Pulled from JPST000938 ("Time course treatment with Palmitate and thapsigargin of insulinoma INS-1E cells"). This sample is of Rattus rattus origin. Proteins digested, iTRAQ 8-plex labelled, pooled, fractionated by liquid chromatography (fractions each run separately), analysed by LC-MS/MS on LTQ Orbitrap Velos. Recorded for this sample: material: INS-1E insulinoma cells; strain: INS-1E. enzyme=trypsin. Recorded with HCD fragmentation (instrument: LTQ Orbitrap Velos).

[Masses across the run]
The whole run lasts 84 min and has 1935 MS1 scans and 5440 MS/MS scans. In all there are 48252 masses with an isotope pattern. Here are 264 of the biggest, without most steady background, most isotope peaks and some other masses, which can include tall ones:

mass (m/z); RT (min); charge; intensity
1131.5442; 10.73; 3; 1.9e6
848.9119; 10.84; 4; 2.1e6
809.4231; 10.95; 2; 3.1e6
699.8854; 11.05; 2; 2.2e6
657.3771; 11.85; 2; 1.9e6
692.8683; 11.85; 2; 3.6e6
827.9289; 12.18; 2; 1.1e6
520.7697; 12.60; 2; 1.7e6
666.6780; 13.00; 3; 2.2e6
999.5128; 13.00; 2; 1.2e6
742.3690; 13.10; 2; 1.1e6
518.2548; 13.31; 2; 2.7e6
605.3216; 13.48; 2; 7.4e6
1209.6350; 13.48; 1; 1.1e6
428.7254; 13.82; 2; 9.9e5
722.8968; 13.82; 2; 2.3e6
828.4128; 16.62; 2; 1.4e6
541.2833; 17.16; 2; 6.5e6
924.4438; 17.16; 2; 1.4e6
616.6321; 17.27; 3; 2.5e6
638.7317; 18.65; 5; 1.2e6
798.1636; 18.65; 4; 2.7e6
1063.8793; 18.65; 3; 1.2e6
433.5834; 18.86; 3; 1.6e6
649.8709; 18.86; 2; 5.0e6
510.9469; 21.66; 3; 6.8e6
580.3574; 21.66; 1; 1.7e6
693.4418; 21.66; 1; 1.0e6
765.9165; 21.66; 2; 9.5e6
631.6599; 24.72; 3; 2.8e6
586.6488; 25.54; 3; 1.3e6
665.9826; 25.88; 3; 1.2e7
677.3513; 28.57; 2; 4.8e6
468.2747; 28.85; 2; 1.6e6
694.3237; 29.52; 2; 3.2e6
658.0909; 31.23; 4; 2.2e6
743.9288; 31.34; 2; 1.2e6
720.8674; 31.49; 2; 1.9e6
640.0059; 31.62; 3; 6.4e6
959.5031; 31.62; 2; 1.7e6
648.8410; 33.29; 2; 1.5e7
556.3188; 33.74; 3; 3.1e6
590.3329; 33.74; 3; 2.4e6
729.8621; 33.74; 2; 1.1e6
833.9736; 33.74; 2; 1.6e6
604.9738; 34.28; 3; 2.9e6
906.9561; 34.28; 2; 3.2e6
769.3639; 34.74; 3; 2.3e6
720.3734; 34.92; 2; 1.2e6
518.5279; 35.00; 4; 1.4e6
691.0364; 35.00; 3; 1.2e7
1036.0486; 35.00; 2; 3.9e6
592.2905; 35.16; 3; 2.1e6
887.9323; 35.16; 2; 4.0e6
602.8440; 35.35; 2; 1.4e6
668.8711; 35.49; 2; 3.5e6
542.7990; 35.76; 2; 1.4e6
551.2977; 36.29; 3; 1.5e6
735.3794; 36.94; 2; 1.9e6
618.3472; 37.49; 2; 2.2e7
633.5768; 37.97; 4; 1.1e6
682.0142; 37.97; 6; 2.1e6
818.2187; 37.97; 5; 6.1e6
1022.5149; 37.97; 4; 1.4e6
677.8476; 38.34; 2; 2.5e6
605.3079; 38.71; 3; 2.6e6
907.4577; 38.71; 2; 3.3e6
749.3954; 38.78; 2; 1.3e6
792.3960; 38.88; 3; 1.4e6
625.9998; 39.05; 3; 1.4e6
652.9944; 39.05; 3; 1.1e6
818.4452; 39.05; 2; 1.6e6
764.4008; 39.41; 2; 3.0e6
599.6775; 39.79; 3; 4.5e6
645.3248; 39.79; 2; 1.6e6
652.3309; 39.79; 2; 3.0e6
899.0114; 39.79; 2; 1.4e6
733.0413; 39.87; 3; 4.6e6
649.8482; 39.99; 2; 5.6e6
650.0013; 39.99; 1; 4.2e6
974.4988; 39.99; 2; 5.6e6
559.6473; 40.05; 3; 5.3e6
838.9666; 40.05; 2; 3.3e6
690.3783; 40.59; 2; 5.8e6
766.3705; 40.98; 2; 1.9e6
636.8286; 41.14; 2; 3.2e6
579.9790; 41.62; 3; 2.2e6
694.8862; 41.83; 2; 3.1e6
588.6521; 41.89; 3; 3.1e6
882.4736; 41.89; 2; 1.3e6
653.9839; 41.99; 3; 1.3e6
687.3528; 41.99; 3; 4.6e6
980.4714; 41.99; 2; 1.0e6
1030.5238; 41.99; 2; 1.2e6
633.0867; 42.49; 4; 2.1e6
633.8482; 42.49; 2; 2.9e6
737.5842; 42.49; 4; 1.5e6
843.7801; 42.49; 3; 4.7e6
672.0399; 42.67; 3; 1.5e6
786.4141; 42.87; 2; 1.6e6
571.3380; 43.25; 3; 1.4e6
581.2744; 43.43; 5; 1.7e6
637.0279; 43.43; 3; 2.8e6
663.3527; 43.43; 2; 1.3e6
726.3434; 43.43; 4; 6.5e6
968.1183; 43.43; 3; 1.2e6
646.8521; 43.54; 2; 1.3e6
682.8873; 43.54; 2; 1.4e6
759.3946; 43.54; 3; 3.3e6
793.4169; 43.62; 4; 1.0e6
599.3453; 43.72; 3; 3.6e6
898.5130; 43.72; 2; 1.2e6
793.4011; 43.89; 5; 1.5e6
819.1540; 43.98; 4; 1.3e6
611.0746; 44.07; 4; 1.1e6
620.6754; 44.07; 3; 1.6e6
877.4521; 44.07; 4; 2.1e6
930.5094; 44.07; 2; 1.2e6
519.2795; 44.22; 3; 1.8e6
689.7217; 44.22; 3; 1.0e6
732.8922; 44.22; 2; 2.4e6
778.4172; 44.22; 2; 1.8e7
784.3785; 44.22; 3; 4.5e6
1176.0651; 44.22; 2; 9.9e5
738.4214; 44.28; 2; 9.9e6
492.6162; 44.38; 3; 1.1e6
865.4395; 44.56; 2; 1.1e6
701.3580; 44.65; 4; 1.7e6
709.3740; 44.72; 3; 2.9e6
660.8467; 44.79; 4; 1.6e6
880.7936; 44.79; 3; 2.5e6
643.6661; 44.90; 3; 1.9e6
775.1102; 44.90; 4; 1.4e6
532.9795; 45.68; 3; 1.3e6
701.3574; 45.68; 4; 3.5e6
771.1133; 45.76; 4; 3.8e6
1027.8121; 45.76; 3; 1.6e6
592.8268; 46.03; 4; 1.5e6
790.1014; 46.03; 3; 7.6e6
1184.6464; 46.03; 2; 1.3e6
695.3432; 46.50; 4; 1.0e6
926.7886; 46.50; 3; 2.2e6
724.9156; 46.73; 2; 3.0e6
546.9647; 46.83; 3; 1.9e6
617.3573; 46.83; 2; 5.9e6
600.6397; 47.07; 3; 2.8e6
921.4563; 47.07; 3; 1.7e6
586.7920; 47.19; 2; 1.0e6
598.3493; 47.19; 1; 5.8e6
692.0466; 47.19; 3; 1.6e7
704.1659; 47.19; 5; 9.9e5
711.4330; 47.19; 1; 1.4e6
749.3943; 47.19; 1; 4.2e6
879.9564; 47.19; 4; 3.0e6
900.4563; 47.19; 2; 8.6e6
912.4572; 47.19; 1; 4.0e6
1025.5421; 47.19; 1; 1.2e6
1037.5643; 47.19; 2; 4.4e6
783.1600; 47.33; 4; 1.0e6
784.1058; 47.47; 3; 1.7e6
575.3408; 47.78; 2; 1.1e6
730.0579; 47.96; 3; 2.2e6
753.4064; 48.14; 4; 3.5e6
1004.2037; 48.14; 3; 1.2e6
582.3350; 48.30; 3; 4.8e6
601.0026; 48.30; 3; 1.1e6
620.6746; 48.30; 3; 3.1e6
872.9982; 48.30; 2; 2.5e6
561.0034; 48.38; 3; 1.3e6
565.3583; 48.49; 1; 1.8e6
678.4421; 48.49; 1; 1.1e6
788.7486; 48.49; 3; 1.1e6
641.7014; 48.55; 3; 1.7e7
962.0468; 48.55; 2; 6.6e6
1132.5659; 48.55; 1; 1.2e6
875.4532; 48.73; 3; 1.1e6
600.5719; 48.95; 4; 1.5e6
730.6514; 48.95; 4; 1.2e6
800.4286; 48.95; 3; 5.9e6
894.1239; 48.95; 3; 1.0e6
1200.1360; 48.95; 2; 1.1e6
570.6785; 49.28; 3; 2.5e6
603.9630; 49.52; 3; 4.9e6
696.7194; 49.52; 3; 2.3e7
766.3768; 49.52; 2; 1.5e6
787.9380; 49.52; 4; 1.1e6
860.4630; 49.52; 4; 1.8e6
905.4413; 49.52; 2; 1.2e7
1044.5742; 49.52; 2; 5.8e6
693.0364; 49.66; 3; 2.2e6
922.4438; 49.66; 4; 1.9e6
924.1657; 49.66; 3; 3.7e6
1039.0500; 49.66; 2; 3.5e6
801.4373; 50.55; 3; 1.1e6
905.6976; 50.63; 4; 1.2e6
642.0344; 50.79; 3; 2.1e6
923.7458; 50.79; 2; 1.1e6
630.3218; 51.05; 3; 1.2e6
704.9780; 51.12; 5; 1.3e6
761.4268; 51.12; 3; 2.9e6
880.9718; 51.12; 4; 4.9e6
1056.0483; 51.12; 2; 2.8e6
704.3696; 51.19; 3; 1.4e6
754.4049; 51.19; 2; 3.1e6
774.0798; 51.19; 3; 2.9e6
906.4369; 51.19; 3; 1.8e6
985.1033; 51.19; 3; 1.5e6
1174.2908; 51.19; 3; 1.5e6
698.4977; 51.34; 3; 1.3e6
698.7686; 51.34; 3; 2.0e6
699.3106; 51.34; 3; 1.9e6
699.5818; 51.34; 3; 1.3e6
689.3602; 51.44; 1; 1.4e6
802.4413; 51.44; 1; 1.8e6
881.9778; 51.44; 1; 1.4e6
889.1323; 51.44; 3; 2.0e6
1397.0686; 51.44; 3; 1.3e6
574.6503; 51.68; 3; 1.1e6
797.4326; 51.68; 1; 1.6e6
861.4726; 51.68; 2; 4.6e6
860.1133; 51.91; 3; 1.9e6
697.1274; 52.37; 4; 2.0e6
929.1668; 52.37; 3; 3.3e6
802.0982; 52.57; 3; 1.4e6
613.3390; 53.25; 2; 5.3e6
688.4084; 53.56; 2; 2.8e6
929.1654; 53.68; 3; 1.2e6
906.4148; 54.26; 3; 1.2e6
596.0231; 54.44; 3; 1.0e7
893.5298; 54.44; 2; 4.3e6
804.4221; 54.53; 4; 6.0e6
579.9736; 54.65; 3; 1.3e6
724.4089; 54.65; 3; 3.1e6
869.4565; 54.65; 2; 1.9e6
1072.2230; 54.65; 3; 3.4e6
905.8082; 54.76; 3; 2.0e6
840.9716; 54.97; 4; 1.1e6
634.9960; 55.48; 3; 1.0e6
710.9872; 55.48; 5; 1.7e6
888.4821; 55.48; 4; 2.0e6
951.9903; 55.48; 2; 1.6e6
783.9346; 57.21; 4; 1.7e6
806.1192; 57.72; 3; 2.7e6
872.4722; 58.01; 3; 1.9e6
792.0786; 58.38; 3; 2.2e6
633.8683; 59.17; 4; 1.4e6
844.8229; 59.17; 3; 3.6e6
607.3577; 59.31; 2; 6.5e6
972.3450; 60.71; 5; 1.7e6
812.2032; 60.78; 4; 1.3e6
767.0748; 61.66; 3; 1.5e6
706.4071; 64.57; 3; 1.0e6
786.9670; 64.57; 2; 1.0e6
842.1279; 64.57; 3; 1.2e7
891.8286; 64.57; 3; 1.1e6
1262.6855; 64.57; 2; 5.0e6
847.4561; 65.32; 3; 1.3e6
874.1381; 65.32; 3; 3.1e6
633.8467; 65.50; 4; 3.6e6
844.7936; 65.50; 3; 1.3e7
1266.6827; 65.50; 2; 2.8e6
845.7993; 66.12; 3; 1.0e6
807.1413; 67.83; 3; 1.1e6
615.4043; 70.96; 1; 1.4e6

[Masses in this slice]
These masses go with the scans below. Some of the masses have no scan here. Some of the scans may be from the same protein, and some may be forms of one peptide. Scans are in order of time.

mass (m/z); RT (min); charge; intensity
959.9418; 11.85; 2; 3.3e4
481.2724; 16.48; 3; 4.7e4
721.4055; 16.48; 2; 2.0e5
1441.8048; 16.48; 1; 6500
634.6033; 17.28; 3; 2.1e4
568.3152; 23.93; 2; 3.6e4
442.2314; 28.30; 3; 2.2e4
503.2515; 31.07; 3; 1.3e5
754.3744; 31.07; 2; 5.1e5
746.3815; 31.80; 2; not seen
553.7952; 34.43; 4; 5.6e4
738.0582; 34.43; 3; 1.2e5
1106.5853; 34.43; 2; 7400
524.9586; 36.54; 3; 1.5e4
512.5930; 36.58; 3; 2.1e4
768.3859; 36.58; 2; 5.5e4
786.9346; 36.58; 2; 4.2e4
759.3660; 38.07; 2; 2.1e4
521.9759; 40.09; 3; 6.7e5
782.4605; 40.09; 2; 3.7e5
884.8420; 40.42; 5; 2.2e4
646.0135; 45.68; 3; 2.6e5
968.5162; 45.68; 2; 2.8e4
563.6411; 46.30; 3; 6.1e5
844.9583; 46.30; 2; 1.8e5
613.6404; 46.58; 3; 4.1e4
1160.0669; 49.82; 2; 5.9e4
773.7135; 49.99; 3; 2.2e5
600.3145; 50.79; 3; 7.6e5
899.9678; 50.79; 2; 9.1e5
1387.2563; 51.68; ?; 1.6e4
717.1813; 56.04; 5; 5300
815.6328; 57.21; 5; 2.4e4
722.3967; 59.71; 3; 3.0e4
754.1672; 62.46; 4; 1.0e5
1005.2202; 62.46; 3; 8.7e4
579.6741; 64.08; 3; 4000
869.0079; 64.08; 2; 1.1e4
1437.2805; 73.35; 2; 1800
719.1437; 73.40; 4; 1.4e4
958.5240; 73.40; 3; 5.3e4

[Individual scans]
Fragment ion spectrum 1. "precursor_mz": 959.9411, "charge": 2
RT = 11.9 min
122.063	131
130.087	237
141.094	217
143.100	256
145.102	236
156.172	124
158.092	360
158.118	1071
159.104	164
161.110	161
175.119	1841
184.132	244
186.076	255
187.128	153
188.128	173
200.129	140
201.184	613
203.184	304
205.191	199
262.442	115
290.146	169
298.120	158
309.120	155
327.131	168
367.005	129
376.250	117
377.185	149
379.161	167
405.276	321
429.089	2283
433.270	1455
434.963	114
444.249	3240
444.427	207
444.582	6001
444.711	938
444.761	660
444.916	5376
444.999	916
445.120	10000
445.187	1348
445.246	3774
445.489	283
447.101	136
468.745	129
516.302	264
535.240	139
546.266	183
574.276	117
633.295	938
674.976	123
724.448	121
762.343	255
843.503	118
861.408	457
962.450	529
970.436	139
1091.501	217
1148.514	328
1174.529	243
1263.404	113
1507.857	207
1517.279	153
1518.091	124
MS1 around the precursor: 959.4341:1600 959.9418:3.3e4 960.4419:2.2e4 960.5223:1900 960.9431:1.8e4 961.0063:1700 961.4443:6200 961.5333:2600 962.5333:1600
Ranked matches:
  (+304.21)-QM(+15.99)TM(+15.99)ETVESQQDR - fairly high
Source protein: cAMP-responsive element modulator (Crem, Q03061, Rattus norvegicus)
Peak assignments: y1 175.119, y2 290.146, y4 546.266, y5 633.295, y6 762.343, y7 861.408, y8 962.450, y9 1091.501, b1 433.270, y1-NH3 158.092, y10-CH4SO 1174.529, b2-CH4SO 516.302, a1 405.276

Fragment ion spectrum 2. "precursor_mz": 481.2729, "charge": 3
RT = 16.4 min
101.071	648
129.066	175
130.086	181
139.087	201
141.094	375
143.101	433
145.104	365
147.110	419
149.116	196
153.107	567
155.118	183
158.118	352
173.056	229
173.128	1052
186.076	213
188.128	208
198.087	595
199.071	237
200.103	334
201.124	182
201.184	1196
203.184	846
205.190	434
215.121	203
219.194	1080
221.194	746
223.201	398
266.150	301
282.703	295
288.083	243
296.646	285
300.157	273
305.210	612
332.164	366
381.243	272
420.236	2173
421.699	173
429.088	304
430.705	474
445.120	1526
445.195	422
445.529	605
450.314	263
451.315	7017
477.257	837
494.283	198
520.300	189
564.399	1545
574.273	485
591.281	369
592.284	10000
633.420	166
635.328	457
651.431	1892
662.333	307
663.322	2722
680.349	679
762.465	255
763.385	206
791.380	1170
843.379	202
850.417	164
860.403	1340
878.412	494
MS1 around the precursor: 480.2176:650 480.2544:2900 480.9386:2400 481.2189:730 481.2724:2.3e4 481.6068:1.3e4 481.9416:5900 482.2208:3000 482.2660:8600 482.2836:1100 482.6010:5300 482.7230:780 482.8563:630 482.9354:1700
Ranked matches:
  (+304.21)-DGDAQSLK(+304.21) - high
Source protein: Ubiquitin carboxyl-terminal hydrolase 15 (Usp15, Q9R085, Rattus norvegicus)
Peak assignments: y1 451.315, y2 564.399, y2^2 282.703, y3 651.431, b1 420.236, b2 477.257, b3 592.284, b4 663.322, b5 791.380, b6 878.412, y3-H2O 633.420, y4-NH3 762.465, y4-H2O^2 381.243, b3-H2O 574.273, b6-H2O 860.403, a4 635.328, a5 763.385, a6 850.417, int GD 173.056, int SL-CO 173.128, int AQ 200.103, int SL 201.124, imm. Q 101.071, cleaved tag 305.210

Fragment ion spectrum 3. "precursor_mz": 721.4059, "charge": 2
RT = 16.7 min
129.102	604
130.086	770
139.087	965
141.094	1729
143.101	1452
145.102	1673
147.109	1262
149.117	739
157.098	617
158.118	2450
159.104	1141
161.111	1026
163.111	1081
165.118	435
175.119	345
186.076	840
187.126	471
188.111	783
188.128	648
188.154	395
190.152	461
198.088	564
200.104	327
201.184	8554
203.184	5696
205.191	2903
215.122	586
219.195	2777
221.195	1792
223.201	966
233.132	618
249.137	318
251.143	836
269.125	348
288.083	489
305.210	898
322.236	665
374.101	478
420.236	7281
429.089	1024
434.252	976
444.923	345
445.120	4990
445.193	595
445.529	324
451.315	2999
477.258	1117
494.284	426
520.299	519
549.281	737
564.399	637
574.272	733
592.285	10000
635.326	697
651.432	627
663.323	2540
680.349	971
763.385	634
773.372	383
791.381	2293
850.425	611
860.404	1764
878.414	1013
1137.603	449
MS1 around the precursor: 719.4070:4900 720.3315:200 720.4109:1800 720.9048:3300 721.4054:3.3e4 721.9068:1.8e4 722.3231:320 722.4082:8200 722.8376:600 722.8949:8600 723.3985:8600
Same neutral mass as scan 2, at another charge and at about the same time. Shared peaks include scan 2's b2, b3, b4, b5, b6, y1, y2 and y3.
Ranked matches:
  (+304.21)-DGDAQSLK(+304.21) - high
Source protein: Ubiquitin carboxyl-terminal hydrolase 15 (Usp15, Q9R085, Rattus norvegicus)
Peak assignments: y1 451.315, y2 564.399, y3 651.432, b1 420.236, b2 477.258, b3 592.285, b4 663.323, b5 791.381, b6 878.414, b3-H2O 574.272, b5-H2O 773.372, b6-H2O 860.404, a4 635.326, a5 763.385, a6 850.425, cleaved tag 305.210

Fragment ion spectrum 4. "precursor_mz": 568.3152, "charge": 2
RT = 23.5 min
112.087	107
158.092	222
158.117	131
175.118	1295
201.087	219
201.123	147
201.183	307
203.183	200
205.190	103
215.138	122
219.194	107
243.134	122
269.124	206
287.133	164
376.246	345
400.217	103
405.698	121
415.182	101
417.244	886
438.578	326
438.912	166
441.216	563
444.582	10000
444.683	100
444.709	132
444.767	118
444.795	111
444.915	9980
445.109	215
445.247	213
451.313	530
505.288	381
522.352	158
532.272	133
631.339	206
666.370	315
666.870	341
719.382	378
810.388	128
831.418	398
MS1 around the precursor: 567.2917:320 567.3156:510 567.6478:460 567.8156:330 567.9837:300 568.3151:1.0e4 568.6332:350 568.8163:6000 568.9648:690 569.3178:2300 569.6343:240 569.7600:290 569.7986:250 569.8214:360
Ranked matches:
  (+304.21)-AEVDLER - low
  (+304.21)-AEVDELR - very low
Source protein: CXXC-type zinc finger protein 1 (Cxxc1, F7EKZ5, Rattus norvegicus), if the peptide is right
Peak assignments for the first candidate: y1 175.118, y3 417.244, y4 532.272, y5 631.339, b1 376.246, b2 505.288, b4 719.382, y1-NH3 158.092, y2-NH3 287.133, y3-NH3 400.217, imm. R-NH3 112.087

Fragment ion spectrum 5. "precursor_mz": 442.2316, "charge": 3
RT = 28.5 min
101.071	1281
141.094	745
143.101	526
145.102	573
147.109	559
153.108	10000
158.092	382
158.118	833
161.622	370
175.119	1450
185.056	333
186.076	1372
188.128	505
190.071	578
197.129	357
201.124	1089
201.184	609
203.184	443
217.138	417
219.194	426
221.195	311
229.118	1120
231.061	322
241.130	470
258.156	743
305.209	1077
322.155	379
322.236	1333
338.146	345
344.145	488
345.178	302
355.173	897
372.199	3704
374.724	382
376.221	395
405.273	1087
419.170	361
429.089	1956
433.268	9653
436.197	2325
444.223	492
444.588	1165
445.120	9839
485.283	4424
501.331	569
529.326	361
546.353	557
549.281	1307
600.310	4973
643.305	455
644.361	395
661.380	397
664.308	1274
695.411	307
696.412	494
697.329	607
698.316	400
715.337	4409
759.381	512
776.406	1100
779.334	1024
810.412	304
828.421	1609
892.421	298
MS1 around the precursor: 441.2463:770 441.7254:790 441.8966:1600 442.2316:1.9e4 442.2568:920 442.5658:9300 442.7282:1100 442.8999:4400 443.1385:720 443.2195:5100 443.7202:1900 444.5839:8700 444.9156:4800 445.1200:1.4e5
Ranked matches:
  (+304.21)-QLDDLNM(+15.99)R - high
Source protein: Utrophin (Utrn, G3V7L1, Rattus norvegicus)
Peak assignments: y1 175.119, y2 322.155, y3 436.197, y4 549.281, y5 664.308, y6 779.334, y7 892.421, b1 433.268, b2 546.353, b3 661.380, b4 776.406, y1-NH3 158.092, y2-CH4SO 258.156, y3-CH4SO 372.199, y3-NH3 419.170, y4-CH4SO 485.283, y5-CH4SO 600.310, y6-CH4SO 715.337, y7-CH4SO 828.421, b2-NH3 529.326, b3-NH3 644.361, b4-NH3 759.381, a1 405.273, int LDD 344.145, imm. Q 101.071, cleaved tag 305.209

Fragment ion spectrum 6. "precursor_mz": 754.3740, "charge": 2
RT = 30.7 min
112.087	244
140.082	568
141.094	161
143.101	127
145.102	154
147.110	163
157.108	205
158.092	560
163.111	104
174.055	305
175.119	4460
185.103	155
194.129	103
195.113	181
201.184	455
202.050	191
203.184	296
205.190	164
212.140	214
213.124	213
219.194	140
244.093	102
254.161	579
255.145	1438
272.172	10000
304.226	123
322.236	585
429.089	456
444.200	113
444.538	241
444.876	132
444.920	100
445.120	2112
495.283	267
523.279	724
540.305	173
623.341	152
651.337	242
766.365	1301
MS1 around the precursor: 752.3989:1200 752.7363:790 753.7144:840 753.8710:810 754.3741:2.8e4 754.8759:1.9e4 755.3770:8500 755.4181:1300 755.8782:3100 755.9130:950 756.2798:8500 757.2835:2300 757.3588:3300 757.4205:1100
Ranked matches:
  (+304.21)-W(+31.99)QDIQNDPR - fairly high
Source protein: Chromodomain-helicase-DNA-binding protein 4 (Chd4, E9PU01, Rattus norvegicus)
Peak assignments: y1 175.119, y2 272.172, b1 523.279, b2 651.337, b3 766.365, y1-H2O 157.108, y1-NH3 158.092, y2-H2O 254.161, y2-NH3 255.145, a1 495.283, a2 623.341, int QD 244.093, imm. R-NH3 112.087

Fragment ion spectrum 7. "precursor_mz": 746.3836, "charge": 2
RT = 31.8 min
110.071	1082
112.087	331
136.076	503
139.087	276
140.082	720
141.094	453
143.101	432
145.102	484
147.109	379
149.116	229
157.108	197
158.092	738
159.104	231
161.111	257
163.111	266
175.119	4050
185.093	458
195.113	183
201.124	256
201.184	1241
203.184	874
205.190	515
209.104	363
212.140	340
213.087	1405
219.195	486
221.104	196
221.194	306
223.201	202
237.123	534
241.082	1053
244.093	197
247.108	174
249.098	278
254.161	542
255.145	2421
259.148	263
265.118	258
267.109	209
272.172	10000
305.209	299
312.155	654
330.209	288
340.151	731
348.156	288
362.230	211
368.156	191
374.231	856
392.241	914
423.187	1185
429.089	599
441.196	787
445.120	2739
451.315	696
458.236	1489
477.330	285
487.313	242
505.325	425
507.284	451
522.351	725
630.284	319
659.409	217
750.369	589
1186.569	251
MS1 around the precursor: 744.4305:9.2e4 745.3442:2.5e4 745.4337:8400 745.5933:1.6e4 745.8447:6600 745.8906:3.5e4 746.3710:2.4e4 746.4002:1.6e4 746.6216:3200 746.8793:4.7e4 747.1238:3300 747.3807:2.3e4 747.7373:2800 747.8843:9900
Ranked matches:
  (+304.21)-SLLN(+0.98)EGDGEPR - fairly high
Source protein: Damage-control phosphatase ARMT1 (Armt1, Q6AYT5, Rattus norvegicus)
Peak assignments: y1 175.119, y2 272.172, y4 458.236, y6 630.284, b1 392.241, b2 505.325, y1-H2O 157.108, y1-NH3 158.092, y2-H2O 254.161, y2-NH3 255.145, b2-H2O 487.313, a2 477.330, imm. R-NH3 112.087, cleaved tag 305.209

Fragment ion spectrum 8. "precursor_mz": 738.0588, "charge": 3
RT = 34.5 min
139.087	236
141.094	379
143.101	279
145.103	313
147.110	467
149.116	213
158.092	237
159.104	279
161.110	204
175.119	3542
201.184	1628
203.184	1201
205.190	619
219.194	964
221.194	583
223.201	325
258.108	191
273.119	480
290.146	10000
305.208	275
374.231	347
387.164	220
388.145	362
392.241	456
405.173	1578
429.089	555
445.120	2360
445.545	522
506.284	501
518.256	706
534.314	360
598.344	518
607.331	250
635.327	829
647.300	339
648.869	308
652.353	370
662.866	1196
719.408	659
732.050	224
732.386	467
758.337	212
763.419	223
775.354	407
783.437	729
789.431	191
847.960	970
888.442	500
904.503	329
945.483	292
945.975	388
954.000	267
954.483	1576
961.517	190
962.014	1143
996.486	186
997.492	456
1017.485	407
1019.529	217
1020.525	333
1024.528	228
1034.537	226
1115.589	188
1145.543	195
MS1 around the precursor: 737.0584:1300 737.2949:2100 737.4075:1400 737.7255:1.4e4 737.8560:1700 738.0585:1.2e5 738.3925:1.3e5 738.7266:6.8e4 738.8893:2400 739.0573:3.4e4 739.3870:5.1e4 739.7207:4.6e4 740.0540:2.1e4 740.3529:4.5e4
Ranked matches:
  (+304.21)-SNEK(+304.21)QELQELN(+0.98)DR - high
Source protein: Peripherin (Prph, P21807, Rattus norvegicus)
Peak assignments: y1 175.119, y2 290.146, y3 405.173, y4 518.256, y5 647.300, y6 775.354, y7 888.442, y8 1017.485, y9 1145.543, y10^2 789.431, b1 392.241, b2 506.284, b3 635.327, b4^2 534.314, b5^2 598.344, b6^2 662.866, b7^2 719.408, b8^2 783.437, b9^2 847.960, b10^2 904.503, b11^2 962.014, b12^2 1019.529, y1-NH3 158.092, y2-NH3 273.119, y3-H2O 387.164, y3-NH3 388.145, y6-NH3 758.337, a3 607.331, prec-H2O^3 732.050, prec-NH3^3 732.386, int QE 258.108, cleaved tag 305.208

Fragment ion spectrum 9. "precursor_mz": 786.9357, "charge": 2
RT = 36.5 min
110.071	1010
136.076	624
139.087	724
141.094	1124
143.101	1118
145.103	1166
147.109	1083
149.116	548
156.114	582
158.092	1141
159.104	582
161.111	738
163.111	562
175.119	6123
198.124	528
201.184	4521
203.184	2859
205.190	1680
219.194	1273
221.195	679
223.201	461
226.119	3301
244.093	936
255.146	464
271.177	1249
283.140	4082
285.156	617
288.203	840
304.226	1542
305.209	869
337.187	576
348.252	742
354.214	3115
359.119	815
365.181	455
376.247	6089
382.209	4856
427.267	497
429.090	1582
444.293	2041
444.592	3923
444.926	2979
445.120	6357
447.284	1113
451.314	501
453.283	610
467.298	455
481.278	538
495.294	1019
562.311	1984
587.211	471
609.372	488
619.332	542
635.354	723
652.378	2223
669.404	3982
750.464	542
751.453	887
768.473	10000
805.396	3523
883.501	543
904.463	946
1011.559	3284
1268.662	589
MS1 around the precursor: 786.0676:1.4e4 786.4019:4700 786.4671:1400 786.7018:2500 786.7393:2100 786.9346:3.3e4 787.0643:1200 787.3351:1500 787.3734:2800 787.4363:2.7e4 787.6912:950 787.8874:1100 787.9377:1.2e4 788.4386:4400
Ranked matches:
  (+304.21)-AAN(+0.98)GADVPQGVIR - high
Source protein: Rho GTPase-activating protein 18 (Arhgap18, A6JPF6, Rattus norvegicus)
Peak assignments: y1 175.119, y2 288.203, y4 444.293, y6 669.404, y7 768.473, y8 883.501, y10 1011.559, b1 376.247, b2 447.284, b3 562.311, b4 619.332, b6 805.396, b7 904.463, y1-NH3 158.092, y2-NH3 271.177, y4-NH3 427.267, y6-NH3 652.378, y7-NH3 751.453, a1 348.252, int PQ-CO 198.124, int PQ 226.119, int AN(+0.98)G 244.093, int PQG 283.140, int QGV 285.156, int N(+0.98)GAD 359.119, int VPQG 382.209, int PQGVI 495.294, cleaved tag 305.209

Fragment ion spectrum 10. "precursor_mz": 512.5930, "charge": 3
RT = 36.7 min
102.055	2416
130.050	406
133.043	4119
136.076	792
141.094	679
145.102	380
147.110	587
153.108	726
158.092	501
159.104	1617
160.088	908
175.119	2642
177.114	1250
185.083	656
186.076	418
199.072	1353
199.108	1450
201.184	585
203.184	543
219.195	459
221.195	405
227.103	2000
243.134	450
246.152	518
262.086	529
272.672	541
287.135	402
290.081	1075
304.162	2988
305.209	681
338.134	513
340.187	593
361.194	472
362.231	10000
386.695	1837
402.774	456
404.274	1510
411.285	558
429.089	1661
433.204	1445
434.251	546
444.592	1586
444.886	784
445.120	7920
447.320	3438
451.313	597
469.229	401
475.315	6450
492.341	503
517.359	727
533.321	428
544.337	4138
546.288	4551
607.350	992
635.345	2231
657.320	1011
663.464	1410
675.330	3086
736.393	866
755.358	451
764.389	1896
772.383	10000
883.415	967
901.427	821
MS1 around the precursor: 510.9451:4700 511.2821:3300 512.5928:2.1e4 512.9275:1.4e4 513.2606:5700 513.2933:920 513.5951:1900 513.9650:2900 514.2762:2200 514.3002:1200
Ranked matches:
  (+304.21)-GLC(+57.02)EPELEER - high
Source protein: NEDD4-binding protein 1 (N4bp1, D3ZT79, Rattus norvegicus)
Peak assignments: y1 175.119, y2 304.162, y3 433.204, y4 546.288, y5 675.330, y6 772.383, y6^2 386.695, y7 901.427, b1 362.231, b2 475.315, b3 635.345, b4 764.389, y1-NH3 158.092, y2-NH3 287.135, y5-H2O 657.320, y6-NH3 755.358, y7-H2O 883.415, a2 447.320, a3 607.350, a4 736.393, int EP-CO 199.108, int EP 227.103, int EL 243.134, int C(+57.02)E-CO 262.086, int C(+57.02)E 290.081, int PEL 340.187, int EPEL 469.229, imm. E 102.055, imm. C(cam) 133.043, cleaved tag 305.209

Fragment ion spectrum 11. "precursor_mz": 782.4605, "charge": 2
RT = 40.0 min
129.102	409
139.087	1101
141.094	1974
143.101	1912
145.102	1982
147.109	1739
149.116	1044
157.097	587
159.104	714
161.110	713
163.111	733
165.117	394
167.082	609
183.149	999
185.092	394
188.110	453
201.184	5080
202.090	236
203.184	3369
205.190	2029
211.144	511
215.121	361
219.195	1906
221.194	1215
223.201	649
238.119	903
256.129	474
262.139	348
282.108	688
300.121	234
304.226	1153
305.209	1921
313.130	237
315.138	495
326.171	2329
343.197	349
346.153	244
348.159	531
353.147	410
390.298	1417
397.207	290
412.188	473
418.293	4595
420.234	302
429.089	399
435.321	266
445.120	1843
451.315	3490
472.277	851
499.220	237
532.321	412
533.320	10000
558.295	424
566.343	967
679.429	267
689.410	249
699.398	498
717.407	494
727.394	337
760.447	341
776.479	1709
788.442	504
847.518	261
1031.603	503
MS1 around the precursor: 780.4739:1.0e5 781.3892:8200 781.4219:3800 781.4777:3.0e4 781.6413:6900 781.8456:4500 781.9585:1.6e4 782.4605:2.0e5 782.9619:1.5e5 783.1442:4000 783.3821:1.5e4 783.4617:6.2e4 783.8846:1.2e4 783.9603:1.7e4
Ranked matches:
  (+304.21)-IDPSAPLDK(+304.21) - high
Source protein: Alcohol dehydrogenase class-3 (Adh5, P12711, Rattus norvegicus)
Peak assignments: y1 451.315, y2 566.343, y3 679.429, y4 776.479, y5 847.518, y7 1031.603, b1 418.293, b2 533.320, b4 717.407, b5 788.442, b4-H2O 699.398, a1 390.298, a4 689.410, a5 760.447, int PSA-H2O 238.119, int PSA 256.129, int DPS-H2O 282.108, int DPS 300.121, int PLD 326.171, int APLD 397.207, cleaved tag 305.209

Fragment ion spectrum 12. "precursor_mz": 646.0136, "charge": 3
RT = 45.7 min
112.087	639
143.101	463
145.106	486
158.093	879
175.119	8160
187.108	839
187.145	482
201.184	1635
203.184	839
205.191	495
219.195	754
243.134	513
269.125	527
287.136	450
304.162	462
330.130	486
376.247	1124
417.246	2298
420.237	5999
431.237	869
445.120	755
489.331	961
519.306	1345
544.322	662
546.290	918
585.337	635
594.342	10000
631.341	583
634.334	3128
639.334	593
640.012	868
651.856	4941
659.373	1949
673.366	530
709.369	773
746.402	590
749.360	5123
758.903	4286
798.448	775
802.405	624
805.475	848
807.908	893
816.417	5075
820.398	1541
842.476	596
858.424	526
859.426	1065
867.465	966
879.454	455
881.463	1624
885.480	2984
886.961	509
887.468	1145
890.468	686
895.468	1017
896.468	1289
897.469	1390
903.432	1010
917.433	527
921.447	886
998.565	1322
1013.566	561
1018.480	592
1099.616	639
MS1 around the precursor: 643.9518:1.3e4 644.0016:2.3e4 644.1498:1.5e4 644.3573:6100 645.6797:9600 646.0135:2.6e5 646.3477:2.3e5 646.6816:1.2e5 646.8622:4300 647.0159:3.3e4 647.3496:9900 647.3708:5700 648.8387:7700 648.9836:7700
Ranked matches:
  (+304.21)-DVDDATLSRLELER - high
Source protein: Peripherin (Prph, P21807, Rattus norvegicus)
Peak assignments: y1 175.119, y2 304.162, y3 417.246, y4 546.290, y5 659.373, y10^2 594.342, y11^2 651.856, y12^2 709.369, y13^2 758.903, b1 420.237, b2 519.306, b3 634.334, b4 749.360, b5 820.398, b6 921.447, b9^2 639.334, b13^2 881.463, y1-NH3 158.093, y2-NH3 287.136, y6-NH3 798.448, y7-NH3 885.480, y8-NH3 998.565, y9-NH3 1099.616, y10-H2O^2 585.337, b6-H2O 903.432, prec-H2O^3 640.012, int LE 243.134, int VDD 330.130, imm. R-NH3 112.087

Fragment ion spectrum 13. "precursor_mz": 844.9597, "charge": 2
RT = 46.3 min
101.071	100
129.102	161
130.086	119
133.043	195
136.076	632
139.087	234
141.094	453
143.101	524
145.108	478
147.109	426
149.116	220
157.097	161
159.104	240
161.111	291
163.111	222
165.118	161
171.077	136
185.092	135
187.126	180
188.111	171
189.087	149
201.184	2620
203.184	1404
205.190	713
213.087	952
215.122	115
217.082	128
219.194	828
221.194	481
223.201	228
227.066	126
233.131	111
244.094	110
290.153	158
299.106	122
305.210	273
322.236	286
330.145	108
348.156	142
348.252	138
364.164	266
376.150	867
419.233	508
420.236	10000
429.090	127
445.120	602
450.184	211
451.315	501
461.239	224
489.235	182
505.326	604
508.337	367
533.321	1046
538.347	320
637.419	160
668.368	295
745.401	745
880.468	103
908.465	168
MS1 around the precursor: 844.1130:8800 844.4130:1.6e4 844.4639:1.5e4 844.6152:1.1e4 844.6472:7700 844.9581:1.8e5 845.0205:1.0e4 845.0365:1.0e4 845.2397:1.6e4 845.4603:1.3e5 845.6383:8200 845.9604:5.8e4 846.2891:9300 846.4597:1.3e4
Ranked matches:
  (+304.21)-DIPDYLC(+57.02)GK(+304.21) - high
Source protein: E3 ubiquitin-protein ligase CHIP (Stub1, A6HD62, Rattus norvegicus)
Peak assignments: y1 451.315, y2 508.337, y3 668.368, b1 420.236, b2 533.321, b4 745.401, b5 908.465, a2 505.326, a5 880.468, int PD-CO 185.092, int PD 213.087, int PDY 376.150, int IPDY 489.235, imm. C(cam) 133.043, imm. Y 136.076, cleaved tag 305.210

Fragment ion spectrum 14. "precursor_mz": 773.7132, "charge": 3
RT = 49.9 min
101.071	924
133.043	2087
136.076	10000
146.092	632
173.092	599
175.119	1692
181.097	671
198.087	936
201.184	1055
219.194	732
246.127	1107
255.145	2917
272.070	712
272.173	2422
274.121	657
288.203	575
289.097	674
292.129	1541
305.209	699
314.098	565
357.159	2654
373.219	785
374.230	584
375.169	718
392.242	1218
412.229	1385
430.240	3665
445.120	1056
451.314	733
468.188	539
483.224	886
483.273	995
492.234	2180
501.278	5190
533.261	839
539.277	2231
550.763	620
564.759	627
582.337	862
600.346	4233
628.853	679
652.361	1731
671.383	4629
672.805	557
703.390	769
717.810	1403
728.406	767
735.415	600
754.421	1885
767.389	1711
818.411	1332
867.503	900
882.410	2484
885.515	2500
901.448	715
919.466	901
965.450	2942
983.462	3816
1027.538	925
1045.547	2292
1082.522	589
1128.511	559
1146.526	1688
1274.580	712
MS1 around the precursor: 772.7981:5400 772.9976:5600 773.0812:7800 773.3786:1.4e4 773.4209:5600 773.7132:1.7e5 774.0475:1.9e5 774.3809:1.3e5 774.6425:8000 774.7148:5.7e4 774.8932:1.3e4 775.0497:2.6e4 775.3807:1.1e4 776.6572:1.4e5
Ranked matches:
  (+304.21)-SM(+15.99)IDDTYQC(+57.02)LTAVAGTPR - high
Source protein: Neurochondrin (Ncdn, O35095, Rattus norvegicus)
Peak assignments: y1 175.119, y2 272.173, y3 373.219, y4 430.240, y5 501.278, y6 600.346, y7 671.383, y9 885.515, y10 1045.547, b1 392.242, b2 539.277, b3 652.361, b4 767.389, b5 882.410, b6 983.462, b7 1146.526, b8 1274.580, y2-NH3 255.145, y4-H2O 412.229, y6-H2O 582.337, y8-H2O 754.421, y9-H2O 867.503, y10-H2O 1027.538, b4-CH4SO 703.390, b5-CH4SO 818.411, b6-CH4SO 919.466, b6-H2O 965.450, b7-CH4SO 1082.522, b7-H2O 1128.511, int TA 173.092, int C(+57.02)L-CO 246.127, int C(+57.02)L 274.121, int QC(+57.02) 289.097, int YQ 292.129, int C(+57.02)LT-H2O 357.159, int C(+57.02)LT 375.169, imm. Q 101.071, imm. C(cam) 133.043, imm. Y 136.076, cleaved tag 305.209

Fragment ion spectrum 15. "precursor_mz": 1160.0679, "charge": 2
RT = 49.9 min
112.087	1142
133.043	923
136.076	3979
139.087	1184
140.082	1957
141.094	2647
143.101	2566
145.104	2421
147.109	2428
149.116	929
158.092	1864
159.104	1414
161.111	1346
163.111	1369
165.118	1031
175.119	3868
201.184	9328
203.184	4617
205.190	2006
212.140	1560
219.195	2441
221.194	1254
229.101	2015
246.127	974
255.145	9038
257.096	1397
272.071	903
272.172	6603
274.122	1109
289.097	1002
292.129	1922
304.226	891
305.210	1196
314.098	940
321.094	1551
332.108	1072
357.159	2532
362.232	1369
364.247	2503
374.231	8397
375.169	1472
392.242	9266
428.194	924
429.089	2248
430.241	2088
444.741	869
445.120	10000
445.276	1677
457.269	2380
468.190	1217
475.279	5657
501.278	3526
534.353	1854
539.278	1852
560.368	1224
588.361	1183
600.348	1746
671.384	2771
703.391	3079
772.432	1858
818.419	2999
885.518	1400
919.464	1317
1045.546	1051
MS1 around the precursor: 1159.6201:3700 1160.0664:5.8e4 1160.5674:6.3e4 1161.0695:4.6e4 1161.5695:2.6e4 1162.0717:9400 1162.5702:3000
Same neutral mass as scan 14, in a different charge state and at about the same time. Shared peaks include that scan's y1, y2, y4, y5, y6, y7, y9 and y10.
Ranked matches:
  (+304.21)-SM(+15.99)IDDTYQC(+57.02)LTAVAGTPR - high
Source protein: Neurochondrin (Ncdn, O35095, Rattus norvegicus)
Peak assignments: y1 175.119, y2 272.172, y4 430.241, y5 501.278, y6 600.348, y7 671.384, y8 772.432, y9 885.518, y10 1045.546, b1 392.242, b2 539.278, y1-NH3 158.092, y2-NH3 255.145, b2-CH4SO 475.279, b3-CH4SO 588.361, b4-CH4SO 703.391, b5-CH4SO 818.419, b6-CH4SO 919.464, a1 364.247, int DDT-H2O 314.098, int DDT 332.108, int C(+57.02)LT-H2O 357.159, int C(+57.02)LT 375.169, imm. R-NH3 112.087, imm. C(cam) 133.043, imm. Y 136.076, cleaved tag 305.210

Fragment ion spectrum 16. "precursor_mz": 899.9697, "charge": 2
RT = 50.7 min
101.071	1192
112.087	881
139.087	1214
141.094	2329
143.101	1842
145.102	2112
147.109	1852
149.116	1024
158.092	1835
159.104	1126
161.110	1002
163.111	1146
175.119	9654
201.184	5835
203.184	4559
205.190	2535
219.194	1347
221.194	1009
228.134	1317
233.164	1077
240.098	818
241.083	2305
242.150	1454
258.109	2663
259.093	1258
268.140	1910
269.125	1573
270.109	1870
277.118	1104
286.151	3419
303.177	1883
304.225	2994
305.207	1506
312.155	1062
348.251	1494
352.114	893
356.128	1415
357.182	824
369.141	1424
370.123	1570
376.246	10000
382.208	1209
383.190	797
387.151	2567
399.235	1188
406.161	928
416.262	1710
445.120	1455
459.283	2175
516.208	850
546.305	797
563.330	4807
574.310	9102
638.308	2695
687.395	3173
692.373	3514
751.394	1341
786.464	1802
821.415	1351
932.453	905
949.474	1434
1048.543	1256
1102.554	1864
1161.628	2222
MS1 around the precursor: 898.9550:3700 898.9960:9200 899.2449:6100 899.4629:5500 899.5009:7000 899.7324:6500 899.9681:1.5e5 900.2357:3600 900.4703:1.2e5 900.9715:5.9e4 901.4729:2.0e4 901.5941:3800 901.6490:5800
Ranked matches:
  (+304.21)-AM(+15.99)DLVQEEFLQR - high
Source protein: MYG1 exonuclease (Myg1, Q641W2, Rattus norvegicus)
Peak assignments: y1 175.119, y2 303.177, y3 416.262, y4 563.330, y5 692.373, y6 821.415, y7 949.474, y8 1048.543, y9 1161.628, b1 376.246, b3 638.308, b4 751.394, y1-NH3 158.092, y2-NH3 286.151, y3-NH3 399.235, y4-NH3 546.305, y7-NH3 932.453, b2-CH4SO 459.283, b3-CH4SO 574.310, b4-CH4SO 687.395, b5-CH4SO 786.464, a1 348.251, int VQE 357.182, int QEE-H2O 369.141, int QEE 387.151, int EEF 406.161, imm. Q 101.071, imm. R-NH3 112.087, cleaved tag 305.207

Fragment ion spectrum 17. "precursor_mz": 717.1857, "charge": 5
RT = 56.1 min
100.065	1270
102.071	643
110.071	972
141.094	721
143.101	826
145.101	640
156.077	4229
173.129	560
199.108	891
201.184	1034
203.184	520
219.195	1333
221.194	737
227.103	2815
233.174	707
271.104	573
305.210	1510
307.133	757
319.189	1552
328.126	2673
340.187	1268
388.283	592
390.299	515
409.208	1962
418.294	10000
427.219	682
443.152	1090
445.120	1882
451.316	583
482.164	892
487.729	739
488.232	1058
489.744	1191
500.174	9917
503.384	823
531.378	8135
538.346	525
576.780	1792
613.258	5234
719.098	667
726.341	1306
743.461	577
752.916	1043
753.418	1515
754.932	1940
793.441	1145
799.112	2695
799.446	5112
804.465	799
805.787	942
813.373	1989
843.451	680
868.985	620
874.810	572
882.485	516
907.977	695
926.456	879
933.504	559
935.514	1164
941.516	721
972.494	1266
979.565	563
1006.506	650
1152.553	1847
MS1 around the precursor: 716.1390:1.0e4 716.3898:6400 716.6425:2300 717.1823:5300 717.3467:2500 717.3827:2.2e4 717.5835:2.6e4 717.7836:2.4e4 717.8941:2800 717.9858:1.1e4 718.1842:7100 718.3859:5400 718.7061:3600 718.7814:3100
Ranked matches: none found

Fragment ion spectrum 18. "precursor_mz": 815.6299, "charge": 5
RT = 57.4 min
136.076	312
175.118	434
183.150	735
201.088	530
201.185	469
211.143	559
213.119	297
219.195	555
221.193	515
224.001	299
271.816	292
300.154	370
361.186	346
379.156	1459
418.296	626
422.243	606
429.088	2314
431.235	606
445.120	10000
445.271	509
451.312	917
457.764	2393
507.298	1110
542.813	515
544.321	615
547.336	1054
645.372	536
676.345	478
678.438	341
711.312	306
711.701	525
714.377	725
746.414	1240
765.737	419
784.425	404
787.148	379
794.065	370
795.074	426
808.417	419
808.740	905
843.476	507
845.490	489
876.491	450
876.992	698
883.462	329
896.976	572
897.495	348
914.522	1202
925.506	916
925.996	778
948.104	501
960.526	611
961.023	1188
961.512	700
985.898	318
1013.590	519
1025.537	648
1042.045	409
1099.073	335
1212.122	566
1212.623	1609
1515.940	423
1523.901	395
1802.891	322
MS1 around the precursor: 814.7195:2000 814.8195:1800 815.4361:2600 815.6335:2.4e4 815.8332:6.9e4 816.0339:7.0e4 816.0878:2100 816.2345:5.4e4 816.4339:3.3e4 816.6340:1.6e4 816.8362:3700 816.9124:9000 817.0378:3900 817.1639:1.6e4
Ranked matches:
  (+304.21)-IEPAQAVAEVEPLPEDYYTRPVNLTEVTTLQQR - fairly high
Source protein: Dynactin subunit 4 (Dctn4, Q9QUR2, Rattus norvegicus)
Peak assignments: y1 175.118, y3 431.235, y4 544.321, y5 645.372, y6 746.414, y7 845.490, y18^2 1099.073, y20^2 1212.122, y20^3 808.417, b1 418.296, b2 547.336, b5 843.476, b6 914.522, b7 1013.590, b6-NH3 897.495, imm. Y 136.076, y20^3+i 808.740, y20^2+i 1212.623

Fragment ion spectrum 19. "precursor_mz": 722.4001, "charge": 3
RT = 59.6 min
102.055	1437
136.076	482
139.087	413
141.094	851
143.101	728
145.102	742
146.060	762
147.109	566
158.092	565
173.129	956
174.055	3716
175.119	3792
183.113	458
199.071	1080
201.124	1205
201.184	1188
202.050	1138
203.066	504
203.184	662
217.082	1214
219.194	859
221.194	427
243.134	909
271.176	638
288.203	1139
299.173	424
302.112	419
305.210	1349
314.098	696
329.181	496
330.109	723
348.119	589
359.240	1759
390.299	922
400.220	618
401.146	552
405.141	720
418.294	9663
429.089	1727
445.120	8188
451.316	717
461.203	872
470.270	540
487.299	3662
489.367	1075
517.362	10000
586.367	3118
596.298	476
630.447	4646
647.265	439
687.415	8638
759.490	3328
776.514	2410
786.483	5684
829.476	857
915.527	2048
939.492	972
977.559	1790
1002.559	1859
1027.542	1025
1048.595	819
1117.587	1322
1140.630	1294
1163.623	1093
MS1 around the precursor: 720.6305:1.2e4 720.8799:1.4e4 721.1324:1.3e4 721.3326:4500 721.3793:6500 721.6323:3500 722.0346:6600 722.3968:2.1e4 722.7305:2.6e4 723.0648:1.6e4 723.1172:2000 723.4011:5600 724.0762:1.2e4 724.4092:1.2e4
Ranked matches:
  (+304.21)-LVLEW(+31.99)ADSEVTVQALR - fairly high
Source protein: RNA binding motif protein 19 (Rbm19, A0ABK0LLW4, Rattus norvegicus)
Peak assignments: y1 175.119, y2 288.203, y3 359.240, y4 487.299, y5 586.367, y6 687.415, y7 786.483, y8 915.527, y9 1002.559, y10 1117.587, b1 418.294, b2 517.362, b3 630.447, b4 759.490, b5 977.559, b6 1048.595, b7 1163.623, y1-NH3 158.092, y2-NH3 271.176, y4-NH3 470.270, a1 390.299, a2 489.367, int VT-CO 173.129, int VT-H2O 183.113, int SE-H2O 199.071, int VT 201.124, int DS 203.066, int SE 217.082, int LE 243.134, int VQA 299.173, int TVQ 329.181, int EW(+31.99)-H2O 330.109, int EW(+31.99) 348.119, int TVQA 400.220, int W(+31.99)AD 405.141, int LEW(+31.99) 461.203, imm. E 102.055, cleaved tag 305.210

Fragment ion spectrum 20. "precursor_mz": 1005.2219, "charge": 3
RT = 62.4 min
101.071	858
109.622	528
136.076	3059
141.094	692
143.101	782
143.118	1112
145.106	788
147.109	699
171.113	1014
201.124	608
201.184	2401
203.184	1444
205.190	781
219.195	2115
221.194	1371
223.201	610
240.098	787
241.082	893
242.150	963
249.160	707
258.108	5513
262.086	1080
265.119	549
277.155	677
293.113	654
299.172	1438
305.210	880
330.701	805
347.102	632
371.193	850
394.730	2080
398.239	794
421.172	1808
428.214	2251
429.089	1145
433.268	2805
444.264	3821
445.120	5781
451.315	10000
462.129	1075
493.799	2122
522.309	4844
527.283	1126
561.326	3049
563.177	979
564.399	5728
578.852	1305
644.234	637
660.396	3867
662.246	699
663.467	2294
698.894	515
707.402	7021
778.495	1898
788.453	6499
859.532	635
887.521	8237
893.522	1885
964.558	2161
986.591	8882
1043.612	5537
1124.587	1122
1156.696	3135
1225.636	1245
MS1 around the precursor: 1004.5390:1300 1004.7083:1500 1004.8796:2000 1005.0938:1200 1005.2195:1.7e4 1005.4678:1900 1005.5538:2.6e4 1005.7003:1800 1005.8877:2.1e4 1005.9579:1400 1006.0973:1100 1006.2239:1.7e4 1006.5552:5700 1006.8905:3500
Ranked matches:
  (+304.21)-QQVQVVGLQEYLVTC(+57.02)ADDVIK(+304.21) - high
Source protein: Kinesin-like protein KIF2C (Kif2c, Q62909, Rattus norvegicus)
Peak assignments: y1 451.315, y2 564.399, y3 663.467, y4 778.495, y5 893.522, y6 964.558, y7 1124.587, y8 1225.636, b1 433.268, b2 561.326, b3 660.396, b4 788.453, b5 887.521, b6 986.591, b7 1043.612, b8 1156.696, a5 859.532, int GL-CO 143.118, int GL 171.113, int VT 201.124, int QE-H2O 240.098, int LQ 242.150, int YL-CO 249.160, int QE 258.108, int TC(+57.02) 262.086, int EY-CO 265.119, int YL 277.155, int EY 293.113, int GLQ 299.172, int C(+57.02)AD 347.102, int LQE 371.193, int VGLQ 398.239, int QEY 421.172, int GLQE 428.214, int C(+57.02)ADD 462.129, imm. Q 101.071, imm. Y 136.076, cleaved tag 305.210

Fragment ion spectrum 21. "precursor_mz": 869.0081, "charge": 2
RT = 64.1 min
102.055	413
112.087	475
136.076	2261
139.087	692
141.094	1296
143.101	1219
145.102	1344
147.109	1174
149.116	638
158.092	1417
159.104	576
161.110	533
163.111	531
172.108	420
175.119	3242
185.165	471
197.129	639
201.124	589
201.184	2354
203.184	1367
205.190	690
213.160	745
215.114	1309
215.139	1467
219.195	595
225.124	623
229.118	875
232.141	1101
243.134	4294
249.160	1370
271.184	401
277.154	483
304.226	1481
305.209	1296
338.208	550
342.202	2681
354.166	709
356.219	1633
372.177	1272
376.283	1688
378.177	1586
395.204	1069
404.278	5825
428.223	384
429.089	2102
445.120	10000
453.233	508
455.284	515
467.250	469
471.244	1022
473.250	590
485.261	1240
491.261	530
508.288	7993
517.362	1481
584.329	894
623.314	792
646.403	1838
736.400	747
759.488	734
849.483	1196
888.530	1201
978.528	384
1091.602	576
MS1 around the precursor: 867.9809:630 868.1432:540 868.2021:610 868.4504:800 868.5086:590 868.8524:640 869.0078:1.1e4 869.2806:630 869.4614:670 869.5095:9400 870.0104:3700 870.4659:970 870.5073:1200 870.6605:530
Ranked matches:
  (+304.21)-VLELEILDLYGR - high
Source protein: Hamartin (Tsc1, Q9Z136, Rattus norvegicus)
Peak assignments: y1 175.119, y2 232.141, y3 395.204, y4 508.288, y5 623.314, y6 736.400, y7 849.483, y8 978.528, y9 1091.602, b1 404.278, b2 517.362, b3 646.403, b4 759.488, b5 888.530, y1-NH3 158.092, y2-NH3 215.114, y3-NH3 378.177, y4-NH3 491.261, a1 376.283, int LD-CO 201.124, int LE-CO 215.139, int LE-H2O 225.124, int LD 229.118, int LE 243.134, int LY-CO 249.160, int LY 277.154, int LEL-H2O 338.208, int ILD 342.202, int ELE-H2O 354.166, int LEL 356.219, int ELE 372.177, int ILDL 455.284, int EILD 471.244, int LELE 485.261, imm. E 102.055, imm. R-NH3 112.087, imm. Y 136.076, cleaved tag 305.209

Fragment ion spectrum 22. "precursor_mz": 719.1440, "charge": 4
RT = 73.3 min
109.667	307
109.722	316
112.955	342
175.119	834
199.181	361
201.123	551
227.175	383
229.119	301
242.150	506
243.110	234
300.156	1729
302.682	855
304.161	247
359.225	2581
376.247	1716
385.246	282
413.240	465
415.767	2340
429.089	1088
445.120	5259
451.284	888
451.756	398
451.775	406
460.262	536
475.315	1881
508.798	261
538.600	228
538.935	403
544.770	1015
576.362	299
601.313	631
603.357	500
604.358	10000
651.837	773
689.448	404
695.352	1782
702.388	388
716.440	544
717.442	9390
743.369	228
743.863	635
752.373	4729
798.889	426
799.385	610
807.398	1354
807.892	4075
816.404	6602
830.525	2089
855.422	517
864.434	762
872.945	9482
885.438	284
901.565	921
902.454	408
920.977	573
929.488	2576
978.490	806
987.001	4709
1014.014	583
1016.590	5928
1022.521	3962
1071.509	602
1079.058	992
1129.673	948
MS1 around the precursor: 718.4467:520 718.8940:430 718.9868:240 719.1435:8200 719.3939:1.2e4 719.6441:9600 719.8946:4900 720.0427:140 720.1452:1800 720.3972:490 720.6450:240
Ranked matches:
  (+304.21)-AVEILADIIQNSTLGEAEIERER - high
Source protein: Mitochondrial-processing peptidase subunit beta (Pmpcb, Q03346, Rattus norvegicus)
Peak assignments: y1 175.119, y2 304.161, y3 460.262, y5 702.388, y9^2 544.770, y10^2 601.313, y11^2 651.837, y12^2 695.352, y13^2 752.373, y14^2 816.404, y15^2 872.945, y16^2 929.488, y17^2 987.001, y18^2 1022.521, y19^2 1079.058, b1 376.247, b2 475.315, b3 604.358, b4 717.442, b5 830.525, b6 901.565, b7 1016.590, b8 1129.673, y7-NH3 885.438, y9-NH3 1071.509, y13-H2O^2 743.369, y13-NH3^2 743.863, y14-H2O^2 807.398, y14-NH3^2 807.892, y15-NH3^2 864.434, y16-NH3^2 920.977, y17-NH3^2 978.490, y18-NH3^2 1014.014, a3 576.362, a4 689.448, int IL-CO 199.181, int VE-CO 201.123, int IL 227.175, int VE 229.119, int IQ 242.150, int QN 243.110, int LAD 300.156, int ILAD 413.240

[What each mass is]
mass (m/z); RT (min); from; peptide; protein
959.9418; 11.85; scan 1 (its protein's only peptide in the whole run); (+304.21)-QM(+15.99)TM(+15.99)ETVESQQDR; Crem (rests on one peptide)
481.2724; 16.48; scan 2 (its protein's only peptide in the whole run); (+304.21)-DGDAQSLK(+304.21); Usp15 (rests on one peptide)
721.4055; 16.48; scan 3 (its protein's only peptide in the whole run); (+304.21)-DGDAQSLK(+304.21); Usp15 (rests on one peptide)
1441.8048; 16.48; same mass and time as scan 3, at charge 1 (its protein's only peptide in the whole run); (+304.21)-DGDAQSLK(+304.21); Usp15 (rests on one peptide)
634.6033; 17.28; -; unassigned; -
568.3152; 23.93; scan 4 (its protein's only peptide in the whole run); (+304.21)-AEVDLER (uncertain); Cxxc1, if the peptide is right (rests on one peptide)
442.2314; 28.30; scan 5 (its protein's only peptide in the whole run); (+304.21)-QLDDLNM(+15.99)R; Utrn (rests on one peptide)
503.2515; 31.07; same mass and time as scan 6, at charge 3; (+304.21)-W(+31.99)QDIQNDPR; Chd4
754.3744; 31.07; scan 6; (+304.21)-W(+31.99)QDIQNDPR; Chd4
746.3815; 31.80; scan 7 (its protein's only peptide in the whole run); (+304.21)-SLLN(+0.98)EGDGEPR; Armt1 (rests on one peptide)
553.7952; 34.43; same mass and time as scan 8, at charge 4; (+304.21)-SNEK(+304.21)QELQELN(+0.98)DR; Prph
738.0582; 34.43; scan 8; (+304.21)-SNEK(+304.21)QELQELN(+0.98)DR; Prph
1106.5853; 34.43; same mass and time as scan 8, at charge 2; (+304.21)-SNEK(+304.21)QELQELN(+0.98)DR; Prph
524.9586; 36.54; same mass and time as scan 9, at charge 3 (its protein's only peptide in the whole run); (+304.21)-AAN(+0.98)GADVPQGVIR; Arhgap18 (rests on one peptide)
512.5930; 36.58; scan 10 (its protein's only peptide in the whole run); (+304.21)-GLC(+57.02)EPELEER; N4bp1 (rests on one peptide)
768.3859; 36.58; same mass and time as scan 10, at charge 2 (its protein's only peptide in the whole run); (+304.21)-GLC(+57.02)EPELEER; N4bp1 (rests on one peptide)
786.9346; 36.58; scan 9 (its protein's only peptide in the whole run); (+304.21)-AAN(+0.98)GADVPQGVIR; Arhgap18 (rests on one peptide)
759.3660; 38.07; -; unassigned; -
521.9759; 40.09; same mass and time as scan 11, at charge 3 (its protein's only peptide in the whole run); (+304.21)-IDPSAPLDK(+304.21); Adh5 (rests on one peptide)
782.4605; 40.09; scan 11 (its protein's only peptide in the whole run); (+304.21)-IDPSAPLDK(+304.21); Adh5 (rests on one peptide)
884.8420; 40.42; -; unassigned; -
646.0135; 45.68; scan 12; (+304.21)-DVDDATLSRLELER; Prph
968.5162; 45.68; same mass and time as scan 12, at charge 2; (+304.21)-DVDDATLSRLELER; Prph
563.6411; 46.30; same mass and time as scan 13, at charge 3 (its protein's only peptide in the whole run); (+304.21)-DIPDYLC(+57.02)GK(+304.21); Stub1 (rests on one peptide)
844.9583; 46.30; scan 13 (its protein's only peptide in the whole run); (+304.21)-DIPDYLC(+57.02)GK(+304.21); Stub1 (rests on one peptide)
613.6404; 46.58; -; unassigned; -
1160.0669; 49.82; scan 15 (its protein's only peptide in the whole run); (+304.21)-SM(+15.99)IDDTYQC(+57.02)LTAVAGTPR; Ncdn (rests on one peptide)
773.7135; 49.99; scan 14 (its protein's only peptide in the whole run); (+304.21)-SM(+15.99)IDDTYQC(+57.02)LTAVAGTPR; Ncdn (rests on one peptide)
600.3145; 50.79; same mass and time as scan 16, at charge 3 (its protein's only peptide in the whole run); (+304.21)-AM(+15.99)DLVQEEFLQR; Myg1 (rests on one peptide)
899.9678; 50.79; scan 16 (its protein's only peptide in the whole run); (+304.21)-AM(+15.99)DLVQEEFLQR; Myg1 (rests on one peptide)
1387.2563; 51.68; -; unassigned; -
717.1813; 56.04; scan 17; unassigned; -
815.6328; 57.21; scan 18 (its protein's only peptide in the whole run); (+304.21)-IEPAQAVAEVEPLPEDYYTRPVNLTEVTTLQQR; Dctn4 (rests on one peptide)
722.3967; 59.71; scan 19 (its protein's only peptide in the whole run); (+304.21)-LVLEW(+31.99)ADSEVTVQALR; Rbm19 (rests on one peptide)
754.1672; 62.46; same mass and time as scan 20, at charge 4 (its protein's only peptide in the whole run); (+304.21)-QQVQVVGLQEYLVTC(+57.02)ADDVIK(+304.21); Kif2c (rests on one peptide)
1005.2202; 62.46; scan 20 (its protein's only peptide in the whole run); (+304.21)-QQVQVVGLQEYLVTC(+57.02)ADDVIK(+304.21); Kif2c (rests on one peptide)
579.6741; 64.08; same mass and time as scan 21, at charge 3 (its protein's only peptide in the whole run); (+304.21)-VLELEILDLYGR; Tsc1 (rests on one peptide)
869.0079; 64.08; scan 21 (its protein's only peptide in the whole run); (+304.21)-VLELEILDLYGR; Tsc1 (rests on one peptide)
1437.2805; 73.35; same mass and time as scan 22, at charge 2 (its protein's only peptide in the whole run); (+304.21)-AVEILADIIQNSTLGEAEIERER; Pmpcb (rests on one peptide)
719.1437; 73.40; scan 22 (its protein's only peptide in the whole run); (+304.21)-AVEILADIIQNSTLGEAEIERER; Pmpcb (rests on one peptide)
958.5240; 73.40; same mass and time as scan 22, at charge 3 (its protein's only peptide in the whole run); (+304.21)-AVEILADIIQNSTLGEAEIERER; Pmpcb (rests on one peptide)

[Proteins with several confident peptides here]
- Scans 8 and 12: 2 peptides of Peripherin (Prph, P21807, Rattus norvegicus). These scans cover residues 92-104 and 200-213 of its 468 residues.